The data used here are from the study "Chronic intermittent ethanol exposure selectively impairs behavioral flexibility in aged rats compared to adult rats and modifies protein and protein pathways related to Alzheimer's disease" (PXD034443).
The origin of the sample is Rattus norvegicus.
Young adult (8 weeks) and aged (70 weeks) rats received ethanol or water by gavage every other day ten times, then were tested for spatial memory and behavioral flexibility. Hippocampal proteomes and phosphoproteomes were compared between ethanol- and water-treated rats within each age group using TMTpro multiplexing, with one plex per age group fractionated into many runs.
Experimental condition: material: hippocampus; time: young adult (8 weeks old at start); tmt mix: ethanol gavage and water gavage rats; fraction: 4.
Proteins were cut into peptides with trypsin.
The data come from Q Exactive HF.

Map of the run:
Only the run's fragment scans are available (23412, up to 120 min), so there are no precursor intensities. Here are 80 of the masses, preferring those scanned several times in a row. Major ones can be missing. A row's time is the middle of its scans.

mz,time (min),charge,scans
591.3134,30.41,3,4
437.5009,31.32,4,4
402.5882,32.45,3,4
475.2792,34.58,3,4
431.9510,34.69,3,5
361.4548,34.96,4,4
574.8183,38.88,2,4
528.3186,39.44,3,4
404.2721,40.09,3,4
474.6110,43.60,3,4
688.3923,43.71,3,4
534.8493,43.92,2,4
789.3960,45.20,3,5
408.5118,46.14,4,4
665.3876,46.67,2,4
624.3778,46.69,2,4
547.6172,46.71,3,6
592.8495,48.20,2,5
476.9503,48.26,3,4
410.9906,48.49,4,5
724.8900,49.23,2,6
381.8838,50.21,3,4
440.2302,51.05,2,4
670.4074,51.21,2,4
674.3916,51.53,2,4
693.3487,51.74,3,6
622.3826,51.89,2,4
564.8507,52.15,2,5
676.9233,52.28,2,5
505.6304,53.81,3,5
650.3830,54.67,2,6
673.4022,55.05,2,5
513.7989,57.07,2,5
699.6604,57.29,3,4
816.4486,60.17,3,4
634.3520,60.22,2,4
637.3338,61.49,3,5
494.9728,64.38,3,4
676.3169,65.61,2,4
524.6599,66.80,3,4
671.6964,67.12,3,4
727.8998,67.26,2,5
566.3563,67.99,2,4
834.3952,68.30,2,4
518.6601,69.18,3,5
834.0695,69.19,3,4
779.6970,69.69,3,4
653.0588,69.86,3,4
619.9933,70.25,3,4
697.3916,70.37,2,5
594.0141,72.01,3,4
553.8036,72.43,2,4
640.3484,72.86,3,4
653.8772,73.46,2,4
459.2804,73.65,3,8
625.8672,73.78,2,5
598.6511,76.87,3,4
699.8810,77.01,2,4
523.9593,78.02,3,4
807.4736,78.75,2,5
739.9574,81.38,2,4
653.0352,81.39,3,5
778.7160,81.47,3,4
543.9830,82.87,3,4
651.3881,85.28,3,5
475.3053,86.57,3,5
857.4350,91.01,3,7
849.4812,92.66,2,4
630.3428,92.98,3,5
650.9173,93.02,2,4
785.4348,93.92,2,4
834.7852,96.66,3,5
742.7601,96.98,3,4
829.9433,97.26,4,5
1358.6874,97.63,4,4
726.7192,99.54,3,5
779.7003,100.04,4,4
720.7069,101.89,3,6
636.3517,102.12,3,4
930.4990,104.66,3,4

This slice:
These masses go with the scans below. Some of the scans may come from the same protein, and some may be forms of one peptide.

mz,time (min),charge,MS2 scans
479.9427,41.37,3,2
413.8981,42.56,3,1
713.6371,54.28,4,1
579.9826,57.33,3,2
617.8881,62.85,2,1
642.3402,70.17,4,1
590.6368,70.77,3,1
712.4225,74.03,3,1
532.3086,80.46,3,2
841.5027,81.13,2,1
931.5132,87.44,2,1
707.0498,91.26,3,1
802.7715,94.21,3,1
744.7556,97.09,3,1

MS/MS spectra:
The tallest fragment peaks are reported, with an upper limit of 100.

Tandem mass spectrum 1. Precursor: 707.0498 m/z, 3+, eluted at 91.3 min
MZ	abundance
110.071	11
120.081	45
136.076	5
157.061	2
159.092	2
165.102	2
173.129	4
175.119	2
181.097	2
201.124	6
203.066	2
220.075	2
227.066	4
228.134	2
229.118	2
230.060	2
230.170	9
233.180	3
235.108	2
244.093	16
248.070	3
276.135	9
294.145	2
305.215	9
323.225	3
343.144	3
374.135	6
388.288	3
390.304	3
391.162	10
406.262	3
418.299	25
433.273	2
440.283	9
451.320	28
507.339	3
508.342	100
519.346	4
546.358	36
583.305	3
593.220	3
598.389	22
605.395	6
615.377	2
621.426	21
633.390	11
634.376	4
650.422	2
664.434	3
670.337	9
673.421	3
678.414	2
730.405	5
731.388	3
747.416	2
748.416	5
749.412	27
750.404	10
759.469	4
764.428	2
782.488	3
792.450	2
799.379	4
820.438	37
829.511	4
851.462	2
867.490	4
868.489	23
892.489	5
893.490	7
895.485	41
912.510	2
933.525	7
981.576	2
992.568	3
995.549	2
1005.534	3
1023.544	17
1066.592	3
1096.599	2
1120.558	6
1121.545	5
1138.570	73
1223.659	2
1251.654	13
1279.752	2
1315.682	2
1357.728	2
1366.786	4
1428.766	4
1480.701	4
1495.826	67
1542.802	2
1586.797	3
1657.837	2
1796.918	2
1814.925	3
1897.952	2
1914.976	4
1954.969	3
Explained peaks:
mz,ion
451.320,y_1
508.342,y_2
621.426,y_3
868.489,y_5
981.576,y_6
1096.599,y_7
418.299,b_1
546.358,b_2
633.390,b_3
748.416,b_4
895.485,b_5
1023.544,b_6
1138.570,b_7
1251.654,b_8
851.462,y_5-17
615.377,b_3-18
730.405,b_4-18
731.388,b_4-17
1005.534,b_6-18
1120.558,b_7-18
1121.545,b_7-17
1480.701,b_10-18
390.304,a_1
605.395,a_3
867.490,a_5
995.549,a_6
1223.659,a_8
173.129,internal SI-28
201.124,internal SI
203.066,internal SD
220.075,internal C(cam)S-28
229.118,internal DL
230.060,internal C(cam)S-18
244.093,internal QD
248.070,internal C(cam)S
276.135,internal FQ
391.162,internal DFQ
120.081,immonium F
305.215,intact tag
Top hit: (tmtpro)-LQSDFQDLC(cam)SIGK(tmtpro)
Reliability: high
Protein: Spectrin repeat containing nuclear envelope protein 1 (Syne1, A0ABK0LEP2)

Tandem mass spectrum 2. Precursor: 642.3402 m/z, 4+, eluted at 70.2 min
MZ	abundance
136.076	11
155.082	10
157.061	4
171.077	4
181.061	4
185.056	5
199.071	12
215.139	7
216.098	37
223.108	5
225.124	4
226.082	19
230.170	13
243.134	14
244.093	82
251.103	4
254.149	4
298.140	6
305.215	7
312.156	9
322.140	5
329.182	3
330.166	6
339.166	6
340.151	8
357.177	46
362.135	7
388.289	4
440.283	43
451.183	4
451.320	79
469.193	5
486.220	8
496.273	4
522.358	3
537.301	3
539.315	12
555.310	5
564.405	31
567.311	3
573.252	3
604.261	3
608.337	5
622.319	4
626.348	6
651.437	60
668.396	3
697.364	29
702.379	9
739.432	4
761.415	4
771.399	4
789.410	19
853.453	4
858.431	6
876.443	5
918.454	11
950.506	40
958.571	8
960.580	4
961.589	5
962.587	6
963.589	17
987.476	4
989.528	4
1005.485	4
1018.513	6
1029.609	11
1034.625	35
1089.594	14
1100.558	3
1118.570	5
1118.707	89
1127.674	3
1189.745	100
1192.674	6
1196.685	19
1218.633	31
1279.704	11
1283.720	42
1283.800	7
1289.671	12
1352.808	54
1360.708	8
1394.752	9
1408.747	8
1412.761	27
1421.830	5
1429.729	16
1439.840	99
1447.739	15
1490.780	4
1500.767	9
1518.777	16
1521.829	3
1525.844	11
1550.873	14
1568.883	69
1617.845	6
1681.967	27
Explained peaks: no ion series assigned
Top hit: no peptide assigned

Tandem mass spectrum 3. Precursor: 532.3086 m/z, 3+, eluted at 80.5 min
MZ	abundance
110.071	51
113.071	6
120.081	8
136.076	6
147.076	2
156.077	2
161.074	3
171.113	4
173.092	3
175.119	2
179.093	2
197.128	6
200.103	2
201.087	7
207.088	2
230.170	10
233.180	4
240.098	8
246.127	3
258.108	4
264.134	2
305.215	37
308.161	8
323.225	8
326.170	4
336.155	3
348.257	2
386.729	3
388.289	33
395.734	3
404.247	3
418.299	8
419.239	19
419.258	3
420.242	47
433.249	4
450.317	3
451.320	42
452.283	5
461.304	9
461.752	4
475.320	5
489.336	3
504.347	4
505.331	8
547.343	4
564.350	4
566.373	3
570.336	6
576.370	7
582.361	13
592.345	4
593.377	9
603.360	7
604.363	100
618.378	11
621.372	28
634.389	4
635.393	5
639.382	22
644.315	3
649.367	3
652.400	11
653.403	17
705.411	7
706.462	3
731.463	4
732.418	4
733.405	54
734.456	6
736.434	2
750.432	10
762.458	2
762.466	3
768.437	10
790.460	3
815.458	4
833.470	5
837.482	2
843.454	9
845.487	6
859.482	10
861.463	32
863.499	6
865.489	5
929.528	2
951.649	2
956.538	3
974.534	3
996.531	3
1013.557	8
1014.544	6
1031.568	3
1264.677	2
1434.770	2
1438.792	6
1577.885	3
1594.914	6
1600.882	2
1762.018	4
Explained peaks: no ion series assigned
Top hit: unassigned

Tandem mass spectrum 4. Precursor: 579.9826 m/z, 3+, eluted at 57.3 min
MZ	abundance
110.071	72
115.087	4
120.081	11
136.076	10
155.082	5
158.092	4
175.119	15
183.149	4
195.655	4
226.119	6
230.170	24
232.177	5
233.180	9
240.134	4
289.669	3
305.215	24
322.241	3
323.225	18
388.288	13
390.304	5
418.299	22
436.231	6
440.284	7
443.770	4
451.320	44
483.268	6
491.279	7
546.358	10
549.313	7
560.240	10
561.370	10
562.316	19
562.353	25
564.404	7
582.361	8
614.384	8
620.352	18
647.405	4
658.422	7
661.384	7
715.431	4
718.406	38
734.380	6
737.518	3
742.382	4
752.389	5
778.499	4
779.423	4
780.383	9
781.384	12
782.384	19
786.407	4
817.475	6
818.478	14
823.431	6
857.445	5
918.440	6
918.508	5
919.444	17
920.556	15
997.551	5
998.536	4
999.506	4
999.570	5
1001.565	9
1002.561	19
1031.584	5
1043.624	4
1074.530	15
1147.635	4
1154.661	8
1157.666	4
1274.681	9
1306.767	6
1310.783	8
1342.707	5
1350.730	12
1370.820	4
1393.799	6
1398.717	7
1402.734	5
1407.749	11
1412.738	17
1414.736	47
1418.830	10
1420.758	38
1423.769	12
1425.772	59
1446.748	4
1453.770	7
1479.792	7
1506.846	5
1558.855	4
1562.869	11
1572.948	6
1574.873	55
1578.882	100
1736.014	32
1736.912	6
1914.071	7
Explained peaks:
mz,ion
451.320,y_1
614.384,y_2
715.431,y_3
418.299,b_1
752.389,b_4
823.431,b_5
734.380,b_4-18
390.304,a_1
136.076,immonium Y
305.215,intact tag
Top hit: (tmtpro)-IC(cam)SSAAETYK(tmtpro)
Reliability: fairly high
Protein: Spectrin repeat containing nuclear envelope protein 1 (Syne1, A0ABK0LEP2)

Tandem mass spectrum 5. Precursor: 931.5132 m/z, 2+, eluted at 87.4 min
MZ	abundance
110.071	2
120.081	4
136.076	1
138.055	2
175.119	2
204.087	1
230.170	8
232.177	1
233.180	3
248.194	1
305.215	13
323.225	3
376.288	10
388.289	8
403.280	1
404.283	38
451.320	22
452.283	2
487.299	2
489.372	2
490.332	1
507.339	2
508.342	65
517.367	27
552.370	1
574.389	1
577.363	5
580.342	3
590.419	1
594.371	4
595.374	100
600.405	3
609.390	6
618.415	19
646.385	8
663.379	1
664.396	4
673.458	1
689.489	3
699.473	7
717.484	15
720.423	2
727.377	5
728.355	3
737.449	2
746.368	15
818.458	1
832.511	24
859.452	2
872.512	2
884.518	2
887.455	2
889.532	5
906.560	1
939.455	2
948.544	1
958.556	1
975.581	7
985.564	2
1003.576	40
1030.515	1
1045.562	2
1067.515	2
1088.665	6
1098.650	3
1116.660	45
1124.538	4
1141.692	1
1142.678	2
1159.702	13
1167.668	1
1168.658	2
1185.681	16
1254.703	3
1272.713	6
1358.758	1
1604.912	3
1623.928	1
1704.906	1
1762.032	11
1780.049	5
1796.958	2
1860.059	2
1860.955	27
Explained peaks:
mz,ion
451.320,y_1
508.342,y_2
595.374,y_3
746.368,y_4
859.452,y_5
1030.515,y_7
404.283,b_1
517.367,b_2
618.415,b_3
717.484,b_4
832.511,b_5
889.532,b_6
1003.576,b_7
1116.660,b_8
490.332,y_2-18
577.363,y_3-18
728.355,y_4-18
600.405,b_3-18
699.473,b_4-18
985.564,b_7-18
1098.650,b_8-18
376.288,a_1
489.372,a_2
590.419,a_3
689.489,a_4
975.581,a_7
1088.665,a_8
305.215,intact tag
Top hit: (tmtpro)-VITVDGNIC(triox)SGK(tmtpro)
Reliability: fairly high
Protein: NADH dehydrogenase [ubiquinone] 1 alpha subcomplex subunit 10, mitochondrial (Ndufa10, Q561S0)

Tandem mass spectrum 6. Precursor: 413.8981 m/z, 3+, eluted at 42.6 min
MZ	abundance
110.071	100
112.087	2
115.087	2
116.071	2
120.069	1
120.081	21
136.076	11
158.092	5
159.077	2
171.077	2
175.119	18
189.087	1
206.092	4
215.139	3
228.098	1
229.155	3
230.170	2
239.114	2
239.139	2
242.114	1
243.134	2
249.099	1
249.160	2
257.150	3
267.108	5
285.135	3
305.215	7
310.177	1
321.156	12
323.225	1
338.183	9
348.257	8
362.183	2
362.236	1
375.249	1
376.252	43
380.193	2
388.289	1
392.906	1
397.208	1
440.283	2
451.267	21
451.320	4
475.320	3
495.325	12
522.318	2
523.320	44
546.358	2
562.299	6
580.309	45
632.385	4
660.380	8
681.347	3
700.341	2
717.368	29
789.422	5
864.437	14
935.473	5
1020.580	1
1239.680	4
Explained peaks:
mz,ion
175.119,y_1
338.183,y_2
451.267,y_3
580.309,y_4
717.368,y_5
864.437,y_6
376.252,b_1
523.320,b_2
660.380,b_3
789.422,b_4
158.092,y_1-17
321.156,y_2-17
562.299,y_4-18
700.341,y_5-17
348.257,a_1
495.325,a_2
632.385,a_3
1239.680,prec
215.139,internal EI-28
239.114,internal HE-28
243.134,internal EI
249.099,internal HE-18
267.108,internal HE
285.135,internal FH
362.183,internal HEI-18
380.193,internal HEI
110.071,immonium H
112.087,immonium R-17
120.081,immonium F
136.076,immonium Y
305.215,intact tag
Top hit: (tmtpro)-AFHEIYR
Reliability: high
Protein: Spectrin repeat containing nuclear envelope protein 1 (Syne1, A0ABK0LEP2)

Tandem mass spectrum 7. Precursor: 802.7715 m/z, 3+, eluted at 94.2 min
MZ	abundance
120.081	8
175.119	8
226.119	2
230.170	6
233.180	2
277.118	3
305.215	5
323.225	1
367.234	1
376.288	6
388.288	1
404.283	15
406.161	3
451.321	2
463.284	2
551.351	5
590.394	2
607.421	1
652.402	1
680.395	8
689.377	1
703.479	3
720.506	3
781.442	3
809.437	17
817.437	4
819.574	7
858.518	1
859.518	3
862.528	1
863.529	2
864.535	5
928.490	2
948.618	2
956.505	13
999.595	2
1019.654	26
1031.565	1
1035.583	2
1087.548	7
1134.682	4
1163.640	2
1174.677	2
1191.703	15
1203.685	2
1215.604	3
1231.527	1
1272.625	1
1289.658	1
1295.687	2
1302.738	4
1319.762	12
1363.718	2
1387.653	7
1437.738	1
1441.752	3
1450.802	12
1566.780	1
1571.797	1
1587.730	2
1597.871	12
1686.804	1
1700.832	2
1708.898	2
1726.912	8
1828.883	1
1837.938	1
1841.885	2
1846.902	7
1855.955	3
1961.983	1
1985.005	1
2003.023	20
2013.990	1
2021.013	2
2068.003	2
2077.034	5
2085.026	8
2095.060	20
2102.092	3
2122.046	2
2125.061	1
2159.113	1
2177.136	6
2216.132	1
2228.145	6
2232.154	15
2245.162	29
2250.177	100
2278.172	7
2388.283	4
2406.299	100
Explained peaks:
mz,ion
175.119,y_1
607.421,y_2
720.506,y_3
819.574,y_4
948.618,y_5
1019.654,y_6
1134.682,y_7
1191.703,y_8
1319.762,y_9
1450.802,y_10
1597.871,y_11
1726.912,y_12
1855.955,y_13
928.490,y_13(2+)
2003.023,y_14
404.283,b_1
551.351,b_2
680.395,b_3
809.437,b_4
956.505,b_5
1087.548,b_6
1215.604,b_7
1272.625,b_8
1387.653,b_9
1587.730,b_11
1686.804,b_12
590.394,y_2-17
703.479,y_3-17
1174.677,y_8-17
1302.738,y_9-17
1708.898,y_12-18
1837.938,y_13-18
1985.005,y_14-18
376.288,a_1
652.402,a_3
781.442,a_4
2406.299,prec
277.118,internal FE
406.161,internal FEE
120.081,immonium F
305.215,intact tag
Top hit: (tmtpro)-VFEEFMQGDAEVLK(tmtpro)R
Reliability: high
Protein: Inositol-trisphosphate 3-kinase A (Itpka, P17105)
Likely interfering peptide: (tmtpro)-GTPEQPQC(cam)GFSNAVVQILR, 3+, precursor 802.42. Ions: b_2 463.284, b_4 689.377, b_5 817.437, y_9 999.595, y_11 1203.685, y_12 1363.718

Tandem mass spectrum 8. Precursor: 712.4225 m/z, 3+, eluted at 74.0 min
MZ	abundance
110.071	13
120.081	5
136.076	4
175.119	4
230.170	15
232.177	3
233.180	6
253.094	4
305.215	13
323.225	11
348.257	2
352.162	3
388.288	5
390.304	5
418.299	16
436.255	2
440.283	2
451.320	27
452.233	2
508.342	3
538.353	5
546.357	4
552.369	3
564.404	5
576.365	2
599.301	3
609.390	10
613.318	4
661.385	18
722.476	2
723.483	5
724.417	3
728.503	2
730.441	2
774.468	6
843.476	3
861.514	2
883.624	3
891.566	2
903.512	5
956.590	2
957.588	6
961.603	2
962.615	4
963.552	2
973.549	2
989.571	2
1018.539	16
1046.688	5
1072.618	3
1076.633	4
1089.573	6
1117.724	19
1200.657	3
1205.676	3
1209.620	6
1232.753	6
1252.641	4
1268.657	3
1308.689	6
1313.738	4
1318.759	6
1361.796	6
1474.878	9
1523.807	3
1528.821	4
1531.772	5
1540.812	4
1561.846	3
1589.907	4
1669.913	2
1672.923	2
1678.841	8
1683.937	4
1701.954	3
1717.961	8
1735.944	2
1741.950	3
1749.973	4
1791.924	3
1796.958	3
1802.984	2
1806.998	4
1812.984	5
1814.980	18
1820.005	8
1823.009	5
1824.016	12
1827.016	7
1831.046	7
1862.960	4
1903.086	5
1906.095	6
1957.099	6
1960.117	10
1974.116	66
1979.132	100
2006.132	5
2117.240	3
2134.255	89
Explained peaks:
mz,ion
451.320,y_1
883.624,y_2
1046.688,y_3
1117.724,y_4
1232.753,y_5
1361.796,y_6
1474.878,y_7
1589.907,y_8
1717.961,y_9
418.299,b_1
546.357,b_2
661.385,b_3
774.468,b_4
903.512,b_5
1018.539,b_6
1089.573,b_7
1252.641,b_8
390.304,a_1
136.076,immonium Y
305.215,intact tag
Top hit: (tmtpro)-LQDIEDAYK(tmtpro)K(tmtpro)
Reliability: high
Protein: NADH dehydrogenase [ubiquinone] 1 alpha subcomplex subunit 10, mitochondrial (Ndufa10, Q561S0)

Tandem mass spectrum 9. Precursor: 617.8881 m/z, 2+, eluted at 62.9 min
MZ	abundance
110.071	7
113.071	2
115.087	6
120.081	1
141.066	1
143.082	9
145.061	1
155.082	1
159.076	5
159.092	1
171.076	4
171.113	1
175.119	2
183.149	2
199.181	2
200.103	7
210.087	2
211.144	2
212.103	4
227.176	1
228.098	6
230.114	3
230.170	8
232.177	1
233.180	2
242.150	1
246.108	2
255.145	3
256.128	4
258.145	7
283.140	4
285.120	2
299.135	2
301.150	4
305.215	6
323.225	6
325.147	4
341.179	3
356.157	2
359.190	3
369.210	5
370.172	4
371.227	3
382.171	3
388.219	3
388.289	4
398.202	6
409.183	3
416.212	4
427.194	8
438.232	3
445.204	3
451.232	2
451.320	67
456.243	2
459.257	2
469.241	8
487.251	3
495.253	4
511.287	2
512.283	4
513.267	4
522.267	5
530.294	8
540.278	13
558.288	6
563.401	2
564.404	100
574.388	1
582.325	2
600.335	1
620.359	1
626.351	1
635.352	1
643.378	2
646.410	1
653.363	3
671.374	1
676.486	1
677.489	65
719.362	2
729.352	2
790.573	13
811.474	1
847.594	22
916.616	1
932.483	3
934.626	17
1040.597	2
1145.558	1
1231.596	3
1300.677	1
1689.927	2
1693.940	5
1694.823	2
Explained peaks:
mz,ion
451.320,y_1
564.404,y_2
677.489,y_3
790.573,y_4
847.594,y_5
934.626,y_6
143.082,b_2
200.103,b_3
301.150,b_4
445.204,b_6
558.288,b_7
671.374,b_8
916.616,y_6-18
283.140,b_4-18
370.172,b_5-18
427.194,b_6-18
540.278,b_7-18
653.363,b_8-18
115.087,a_2
530.294,a_7
643.378,a_8
141.066,internal GT-18
145.061,internal SG
159.076,internal GT
171.113,internal GL
199.181,internal LI-28
212.103,internal AGT-18
227.176,internal LI
228.098,internal GTS-18
230.114,internal AGT
246.108,internal GTS
258.145,internal SGL
359.190,internal TSGL
371.227,internal SGLI
305.215,intact tag
Top hit: AAGTSGLILK(tmtpro)
Reliability: high
Protein: Inositol-trisphosphate 3-kinase A (Itpka, P17105)

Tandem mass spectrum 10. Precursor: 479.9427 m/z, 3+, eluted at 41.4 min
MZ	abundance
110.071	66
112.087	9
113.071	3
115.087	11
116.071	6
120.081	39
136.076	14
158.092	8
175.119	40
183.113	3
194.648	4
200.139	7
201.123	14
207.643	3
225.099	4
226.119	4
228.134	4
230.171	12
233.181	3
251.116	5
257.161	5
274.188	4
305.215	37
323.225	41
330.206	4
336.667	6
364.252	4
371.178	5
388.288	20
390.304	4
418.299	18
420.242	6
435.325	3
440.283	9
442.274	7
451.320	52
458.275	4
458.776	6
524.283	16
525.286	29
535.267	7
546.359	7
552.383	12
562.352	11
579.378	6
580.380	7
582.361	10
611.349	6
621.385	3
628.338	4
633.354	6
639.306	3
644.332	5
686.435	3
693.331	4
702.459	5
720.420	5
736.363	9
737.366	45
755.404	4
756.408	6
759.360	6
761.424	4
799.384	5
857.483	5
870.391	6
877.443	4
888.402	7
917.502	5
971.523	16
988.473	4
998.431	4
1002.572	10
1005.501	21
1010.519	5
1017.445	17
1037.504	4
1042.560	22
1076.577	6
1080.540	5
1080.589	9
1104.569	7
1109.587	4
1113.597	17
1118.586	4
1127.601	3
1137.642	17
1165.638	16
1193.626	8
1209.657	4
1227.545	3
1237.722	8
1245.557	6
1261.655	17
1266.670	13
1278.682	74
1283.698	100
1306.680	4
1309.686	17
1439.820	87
Explained peaks:
mz,ion
175.119,y_1
274.188,y_2
524.283,y_4
639.306,y_5
736.363,y_6
418.299,b_1
546.359,b_2
702.459,b_3
158.092,y_1-17
257.161,y_2-17
390.304,a_1
112.087,immonium R-17
136.076,immonium Y
305.215,intact tag
Top hit: (tmtpro)-LQRPDSYVR
Reliability: fairly high
Protein: (Lyso)-N-acylphosphatidylethanolamine lipase (Abhd4, A0A8I6ADA8)

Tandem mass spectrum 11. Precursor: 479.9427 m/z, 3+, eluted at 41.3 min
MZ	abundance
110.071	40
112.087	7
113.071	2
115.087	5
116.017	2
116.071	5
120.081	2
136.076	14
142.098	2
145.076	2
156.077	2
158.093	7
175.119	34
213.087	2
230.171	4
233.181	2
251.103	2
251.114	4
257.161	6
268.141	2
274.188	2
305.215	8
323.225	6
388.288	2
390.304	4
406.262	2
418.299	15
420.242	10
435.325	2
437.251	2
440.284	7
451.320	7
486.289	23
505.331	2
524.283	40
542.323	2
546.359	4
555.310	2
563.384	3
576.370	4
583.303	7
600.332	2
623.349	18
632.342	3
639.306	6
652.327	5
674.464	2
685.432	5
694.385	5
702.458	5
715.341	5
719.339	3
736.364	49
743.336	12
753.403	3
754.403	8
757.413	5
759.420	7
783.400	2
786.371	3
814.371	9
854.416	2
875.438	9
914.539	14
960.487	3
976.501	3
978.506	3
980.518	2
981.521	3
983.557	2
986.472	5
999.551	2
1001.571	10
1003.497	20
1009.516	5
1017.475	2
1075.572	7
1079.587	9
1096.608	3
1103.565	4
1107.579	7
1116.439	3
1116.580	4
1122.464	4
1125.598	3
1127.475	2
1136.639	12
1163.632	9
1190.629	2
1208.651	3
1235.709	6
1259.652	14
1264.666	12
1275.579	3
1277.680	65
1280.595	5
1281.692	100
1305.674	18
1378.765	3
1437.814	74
Same precursor as scan 10 and at about the same time. The peaks in common include scan 10's b_1, b_2, b_3, y_1, y_2, y_4, y_5 and y_6.
Explained peaks:
mz,ion
175.119,y_1
274.188,y_2
437.251,y_3
524.283,y_4
639.306,y_5
736.364,y_6
418.299,b_1
546.359,b_2
702.458,b_3
914.539,b_5
1001.571,b_6
158.093,y_1-17
257.161,y_2-17
719.339,y_6-17
875.438,y_7-17
1003.497,y_8-17
685.432,b_3-17
983.557,b_6-18
623.349,b_8-18(2+)
390.304,a_1
674.464,a_3
1437.814,prec
112.087,immonium R-17
136.076,immonium Y
305.215,intact tag
Top hit: (tmtpro)-LQRPDSYVR
Reliability: high
Protein: (Lyso)-N-acylphosphatidylethanolamine lipase (Abhd4, A0A8I6ADA8)

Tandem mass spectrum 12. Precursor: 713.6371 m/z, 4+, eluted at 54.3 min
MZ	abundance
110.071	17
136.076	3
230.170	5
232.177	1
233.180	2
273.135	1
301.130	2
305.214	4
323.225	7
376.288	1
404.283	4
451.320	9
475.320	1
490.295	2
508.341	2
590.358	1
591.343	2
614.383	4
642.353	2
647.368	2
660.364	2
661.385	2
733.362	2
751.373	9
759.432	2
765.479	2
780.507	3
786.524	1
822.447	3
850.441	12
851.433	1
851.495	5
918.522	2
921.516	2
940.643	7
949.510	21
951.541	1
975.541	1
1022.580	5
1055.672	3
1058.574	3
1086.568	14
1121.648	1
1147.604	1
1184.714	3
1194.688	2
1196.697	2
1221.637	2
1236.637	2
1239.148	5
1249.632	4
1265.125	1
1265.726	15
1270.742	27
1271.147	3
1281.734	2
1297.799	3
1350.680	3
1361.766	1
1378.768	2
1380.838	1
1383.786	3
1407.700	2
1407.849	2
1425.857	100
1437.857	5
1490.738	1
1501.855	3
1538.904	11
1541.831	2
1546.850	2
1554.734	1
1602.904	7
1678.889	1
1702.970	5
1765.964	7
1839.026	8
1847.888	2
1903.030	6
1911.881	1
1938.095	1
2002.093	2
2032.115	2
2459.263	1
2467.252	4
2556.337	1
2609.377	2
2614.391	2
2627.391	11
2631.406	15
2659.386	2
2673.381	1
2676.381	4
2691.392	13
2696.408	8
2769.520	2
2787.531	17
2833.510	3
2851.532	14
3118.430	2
Explained peaks:
mz,ion
451.320,y_1
940.643,y_3
1055.672,y_4
1184.714,y_5
1297.799,y_6
1501.855,y_8
1602.904,y_9
1765.964,y_10
1903.030,y_11
2002.093,y_12
490.295,b_2
591.343,b_3
751.373,b_4
850.441,b_5
949.510,b_6
1086.568,b_7
1249.632,b_8
1350.680,b_9
1407.700,b_10
1554.734,b_11
1911.881,b_14
1380.838,y_7-64
1437.857,y_8-64
1538.904,y_9-64
1839.026,y_11-64
1938.095,y_12-64
1236.637,y_16-18(2+)
733.362,b_4-18
1490.738,b_11-64
1847.888,b_14-64
822.447,a_5
921.516,a_6
1058.574,a_7
1221.637,a_8
2851.532,prec
110.071,immonium H
136.076,immonium Y
305.214,intact tag
Top hit: (tmtpro)-GQTC(cam)VVHYTGM(ox)LEDGK(tmtpro)K(tmtpro)
Reliability: high
Protein: Peptidyl-prolyl cis-trans isomerase FKBP1A (Fkbp1a, Q62658)
Likely interfering peptide: (tmtpro)-VAGESGLGK(tmtpro), 2+, precursor 713.43. Ions: b_2 475.320, y_2 508.341, b_4 661.385, y_5 765.479, b_7 918.522, y_7 951.541, b_8 975.541, y_8 1022.580

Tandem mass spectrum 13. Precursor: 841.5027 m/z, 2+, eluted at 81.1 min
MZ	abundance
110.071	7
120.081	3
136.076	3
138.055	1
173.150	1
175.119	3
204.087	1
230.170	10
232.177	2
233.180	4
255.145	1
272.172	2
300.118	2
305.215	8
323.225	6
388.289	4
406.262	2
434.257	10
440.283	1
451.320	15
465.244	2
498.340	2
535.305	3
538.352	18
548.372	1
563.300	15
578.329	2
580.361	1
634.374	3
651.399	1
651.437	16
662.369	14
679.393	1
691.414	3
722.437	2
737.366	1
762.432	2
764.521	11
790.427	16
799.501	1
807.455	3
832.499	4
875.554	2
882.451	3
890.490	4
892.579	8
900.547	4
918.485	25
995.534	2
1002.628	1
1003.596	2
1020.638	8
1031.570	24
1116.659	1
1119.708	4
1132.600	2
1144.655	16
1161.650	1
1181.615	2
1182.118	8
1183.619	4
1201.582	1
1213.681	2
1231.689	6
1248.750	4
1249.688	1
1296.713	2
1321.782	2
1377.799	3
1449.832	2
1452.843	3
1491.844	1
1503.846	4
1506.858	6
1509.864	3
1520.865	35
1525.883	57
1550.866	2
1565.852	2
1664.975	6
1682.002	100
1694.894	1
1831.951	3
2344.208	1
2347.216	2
Explained peaks:
mz,ion
451.320,y_1
538.352,y_2
651.437,y_3
764.521,y_4
892.579,y_5
1020.638,y_6
1119.708,y_7
1248.750,y_8
434.257,b_1
563.300,b_2
662.369,b_3
790.427,b_4
918.485,b_5
1031.570,b_6
1144.655,b_7
1231.689,b_8
875.554,y_5-17
1002.628,y_6-18
1213.681,b_8-18
406.262,a_1
535.305,a_2
634.374,a_3
762.432,a_4
890.490,a_5
1116.659,a_7
832.499,prec-18(2+)
1682.002,prec
305.215,intact tag
Top hit: (tmtpro)-EEVQQLLSK(tmtpro)
Reliability: high
Protein: Spectrin repeat containing nuclear envelope protein 1 (Syne1, A0ABK0LEP2)

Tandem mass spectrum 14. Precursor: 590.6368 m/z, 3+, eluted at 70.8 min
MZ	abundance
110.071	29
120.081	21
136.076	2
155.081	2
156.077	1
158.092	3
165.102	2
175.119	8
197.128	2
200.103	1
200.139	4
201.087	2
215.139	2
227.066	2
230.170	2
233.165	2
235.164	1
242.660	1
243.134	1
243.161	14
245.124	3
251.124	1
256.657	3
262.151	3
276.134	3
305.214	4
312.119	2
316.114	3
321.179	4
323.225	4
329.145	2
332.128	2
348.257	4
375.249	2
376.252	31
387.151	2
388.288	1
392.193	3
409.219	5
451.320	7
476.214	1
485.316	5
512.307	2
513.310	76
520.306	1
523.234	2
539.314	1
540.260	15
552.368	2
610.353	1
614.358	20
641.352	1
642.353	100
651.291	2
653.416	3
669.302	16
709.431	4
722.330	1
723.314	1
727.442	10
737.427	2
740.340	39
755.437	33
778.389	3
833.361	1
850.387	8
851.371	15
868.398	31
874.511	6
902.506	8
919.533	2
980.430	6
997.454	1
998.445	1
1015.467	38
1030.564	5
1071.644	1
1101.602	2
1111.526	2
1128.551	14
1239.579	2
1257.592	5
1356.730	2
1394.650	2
Explained peaks:
mz,ion
175.119,y_1
262.151,y_2
409.219,y_3
540.260,y_4
669.302,y_5
740.340,y_6
868.398,y_7
1015.467,y_8
1128.551,y_9
1257.592,y_10
1394.650,y_11
376.252,b_1
513.310,b_2
642.353,b_3
755.437,b_4
902.506,b_5
1030.564,b_6
1101.602,b_7
158.092,y_1-17
245.124,y_2-17
392.193,y_3-17
523.234,y_4-17
651.291,y_5-18
722.330,y_6-18
723.314,y_6-17
850.387,y_7-18
851.371,y_7-17
997.454,y_8-18
998.445,y_8-17
1111.526,y_9-17
1239.579,y_10-18
737.427,b_4-18
348.257,a_1
485.316,a_2
614.358,a_3
727.442,a_4
874.511,a_5
200.103,internal QA
201.087,internal AE
215.139,internal EL-28
243.134,internal EL
276.134,internal FQ
329.145,internal QAE
332.128,internal AEM
476.214,internal FQAE
110.071,immonium H
120.081,immonium F
305.214,intact tag
Top hit: (tmtpro)-AHELFQAEMFSR
Reliability: high
Protein: Spectrin repeat containing nuclear envelope protein 1 (Syne1, A0ABK0LEP2)

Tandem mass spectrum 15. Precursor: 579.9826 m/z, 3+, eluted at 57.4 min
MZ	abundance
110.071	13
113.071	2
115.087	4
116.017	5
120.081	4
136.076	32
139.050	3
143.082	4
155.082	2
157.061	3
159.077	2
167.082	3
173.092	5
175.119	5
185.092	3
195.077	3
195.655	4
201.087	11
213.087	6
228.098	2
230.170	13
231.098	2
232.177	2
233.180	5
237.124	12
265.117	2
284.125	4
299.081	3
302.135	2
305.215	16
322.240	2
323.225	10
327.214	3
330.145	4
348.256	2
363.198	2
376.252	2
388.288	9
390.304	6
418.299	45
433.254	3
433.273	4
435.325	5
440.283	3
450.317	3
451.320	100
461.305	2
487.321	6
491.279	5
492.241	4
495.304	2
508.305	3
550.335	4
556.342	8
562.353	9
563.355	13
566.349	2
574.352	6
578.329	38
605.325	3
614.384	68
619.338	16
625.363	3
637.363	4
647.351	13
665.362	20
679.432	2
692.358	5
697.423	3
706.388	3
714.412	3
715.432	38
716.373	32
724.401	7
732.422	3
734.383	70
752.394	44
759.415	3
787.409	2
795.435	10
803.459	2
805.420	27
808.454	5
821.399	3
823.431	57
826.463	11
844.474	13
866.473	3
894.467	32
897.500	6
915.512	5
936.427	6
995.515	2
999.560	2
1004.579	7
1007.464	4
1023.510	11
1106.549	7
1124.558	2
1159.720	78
The same precursor as scan 4 and at about the same time. Shared peaks include scan 4's b_1, b_4, b_5, y_1, y_2 and y_3.
Explained peaks:
mz,ion
451.320,y_1
614.384,y_2
715.432,y_3
844.474,y_4
915.512,y_5
418.299,b_1
578.329,b_2
665.362,b_3
752.394,b_4
823.431,b_5
894.467,b_6
1023.510,b_7
1124.558,b_8
697.423,y_3-18
826.463,y_4-18
897.500,y_5-18
647.351,b_3-18
734.383,b_4-18
805.420,b_5-18
1106.549,b_8-18
390.304,a_1
550.335,a_2
637.363,a_3
724.401,a_4
795.435,a_5
866.473,a_6
995.515,a_7
115.087,internal AA-28
143.082,internal AA
159.077,internal SA
173.092,internal AE-28
201.087,internal AE
213.087,internal ET-18
231.098,internal ET
237.124,internal TY-28
265.117,internal TY
284.125,internal AET-18
302.135,internal AET
136.076,immonium Y
305.215,intact tag
Top hit: (tmtpro)-IC(cam)SSAAETYK(tmtpro)
Reliability: high
Protein: Spectrin repeat containing nuclear envelope protein 1 (Syne1, A0ABK0LEP2)

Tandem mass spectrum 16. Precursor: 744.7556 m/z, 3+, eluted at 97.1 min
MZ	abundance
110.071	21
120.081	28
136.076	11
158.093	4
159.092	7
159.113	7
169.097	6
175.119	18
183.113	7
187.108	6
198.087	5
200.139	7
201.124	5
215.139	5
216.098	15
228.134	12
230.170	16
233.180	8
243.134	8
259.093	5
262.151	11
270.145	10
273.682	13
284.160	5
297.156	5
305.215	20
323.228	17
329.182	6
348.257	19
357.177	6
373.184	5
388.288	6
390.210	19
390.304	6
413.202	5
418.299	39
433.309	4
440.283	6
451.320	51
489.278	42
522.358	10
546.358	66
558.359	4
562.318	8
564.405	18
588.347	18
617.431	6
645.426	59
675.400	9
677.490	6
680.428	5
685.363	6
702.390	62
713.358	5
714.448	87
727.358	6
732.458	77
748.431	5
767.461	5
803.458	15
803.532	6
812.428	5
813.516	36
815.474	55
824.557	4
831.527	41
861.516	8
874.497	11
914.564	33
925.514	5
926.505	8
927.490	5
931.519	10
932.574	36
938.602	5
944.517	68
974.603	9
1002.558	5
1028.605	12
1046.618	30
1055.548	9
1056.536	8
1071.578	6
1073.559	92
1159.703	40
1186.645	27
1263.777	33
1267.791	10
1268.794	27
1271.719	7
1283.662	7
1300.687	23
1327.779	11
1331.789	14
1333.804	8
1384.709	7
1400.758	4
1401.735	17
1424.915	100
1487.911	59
Explained peaks:
mz,ion
175.119,y_1
262.151,y_2
390.210,y_3
489.278,y_4
588.347,y_5
702.390,y_6
815.474,y_7
944.517,y_8
1073.559,y_9
1186.645,y_10
1300.687,y_11
1401.735,y_12
418.299,b_1
546.358,b_2
645.426,b_3
732.458,b_4
831.527,b_5
932.574,b_6
1046.618,b_7
1159.703,b_8
158.093,y_1-17
373.184,y_3-17
685.363,y_6-17
926.505,y_8-18
927.490,y_8-17
1055.548,y_9-18
1056.536,y_9-17
1283.662,y_11-17
1384.709,y_12-17
714.448,b_4-18
813.516,b_5-18
914.564,b_6-18
1028.605,b_7-18
1271.719,b_9-17
1400.758,b_10-17
390.304,a_1
617.431,a_3
803.532,a_5
159.113,internal VS-28
169.097,internal VS-18
183.113,internal VT-18
187.108,internal VS
198.087,internal TN-18
200.139,internal QV-28
201.124,internal VT
215.139,internal LE-28
216.098,internal TN
228.134,internal QV
243.134,internal LE
259.093,internal EE
329.182,internal TNL
357.177,internal NLE
305.215,intact tag
Top hit: (tmtpro)-IQVSVTNLEELNVVQSR
Reliability: high
Protein: Spectrin repeat containing nuclear envelope protein 1 (Syne1, A0ABK0LEP2)

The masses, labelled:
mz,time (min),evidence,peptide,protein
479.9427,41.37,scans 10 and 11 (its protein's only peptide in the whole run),(tmtpro)-LQRPDSYVR,Abhd4 (rests on one peptide)
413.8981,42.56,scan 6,(tmtpro)-AFHEIYR,Syne1
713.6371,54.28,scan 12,(tmtpro)-GQTC(cam)VVHYTGM(ox)LEDGK(tmtpro)K(tmtpro),Fkbp1a
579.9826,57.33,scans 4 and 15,(tmtpro)-IC(cam)SSAAETYK(tmtpro),Syne1
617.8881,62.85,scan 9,AAGTSGLILK(tmtpro),Itpka
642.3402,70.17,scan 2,unknown,-
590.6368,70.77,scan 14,(tmtpro)-AHELFQAEMFSR,Syne1
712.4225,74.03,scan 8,(tmtpro)-LQDIEDAYK(tmtpro)K(tmtpro),Ndufa10
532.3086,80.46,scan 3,unknown,-
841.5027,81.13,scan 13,(tmtpro)-EEVQQLLSK(tmtpro),Syne1
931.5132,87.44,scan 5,(tmtpro)-VITVDGNIC(triox)SGK(tmtpro),Ndufa10
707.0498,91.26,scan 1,(tmtpro)-LQSDFQDLC(cam)SIGK(tmtpro),Syne1
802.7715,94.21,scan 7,(tmtpro)-VFEEFMQGDAEVLK(tmtpro)R,Itpka
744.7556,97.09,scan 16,(tmtpro)-IQVSVTNLEELNVVQSR,Syne1

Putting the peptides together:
- Scans 1, 4, 6, 13, 14, 15 and 16: 6 peptides of Spectrin repeat containing nuclear envelope protein 1 (Syne1, A0ABK0LEP2). These scans cover residues 452-458, 1569-1578, 3887-3899, 4324-4340, 6624-6632 and 7499-7510 of its 8820 residues.
- Scans 5 and 8: 2 peptides of NADH dehydrogenase [ubiquinone] 1 alpha subcomplex subunit 10, mitochondrial (Ndufa10, Q561S0). These scans cover residues 59-70 and 234-243 of its 355 residues.
- Scans 7 and 9: 2 peptides of Inositol-trisphosphate 3-kinase A (Itpka, P17105). These scans cover residues 198-207 and 356-370 of its 459 residues.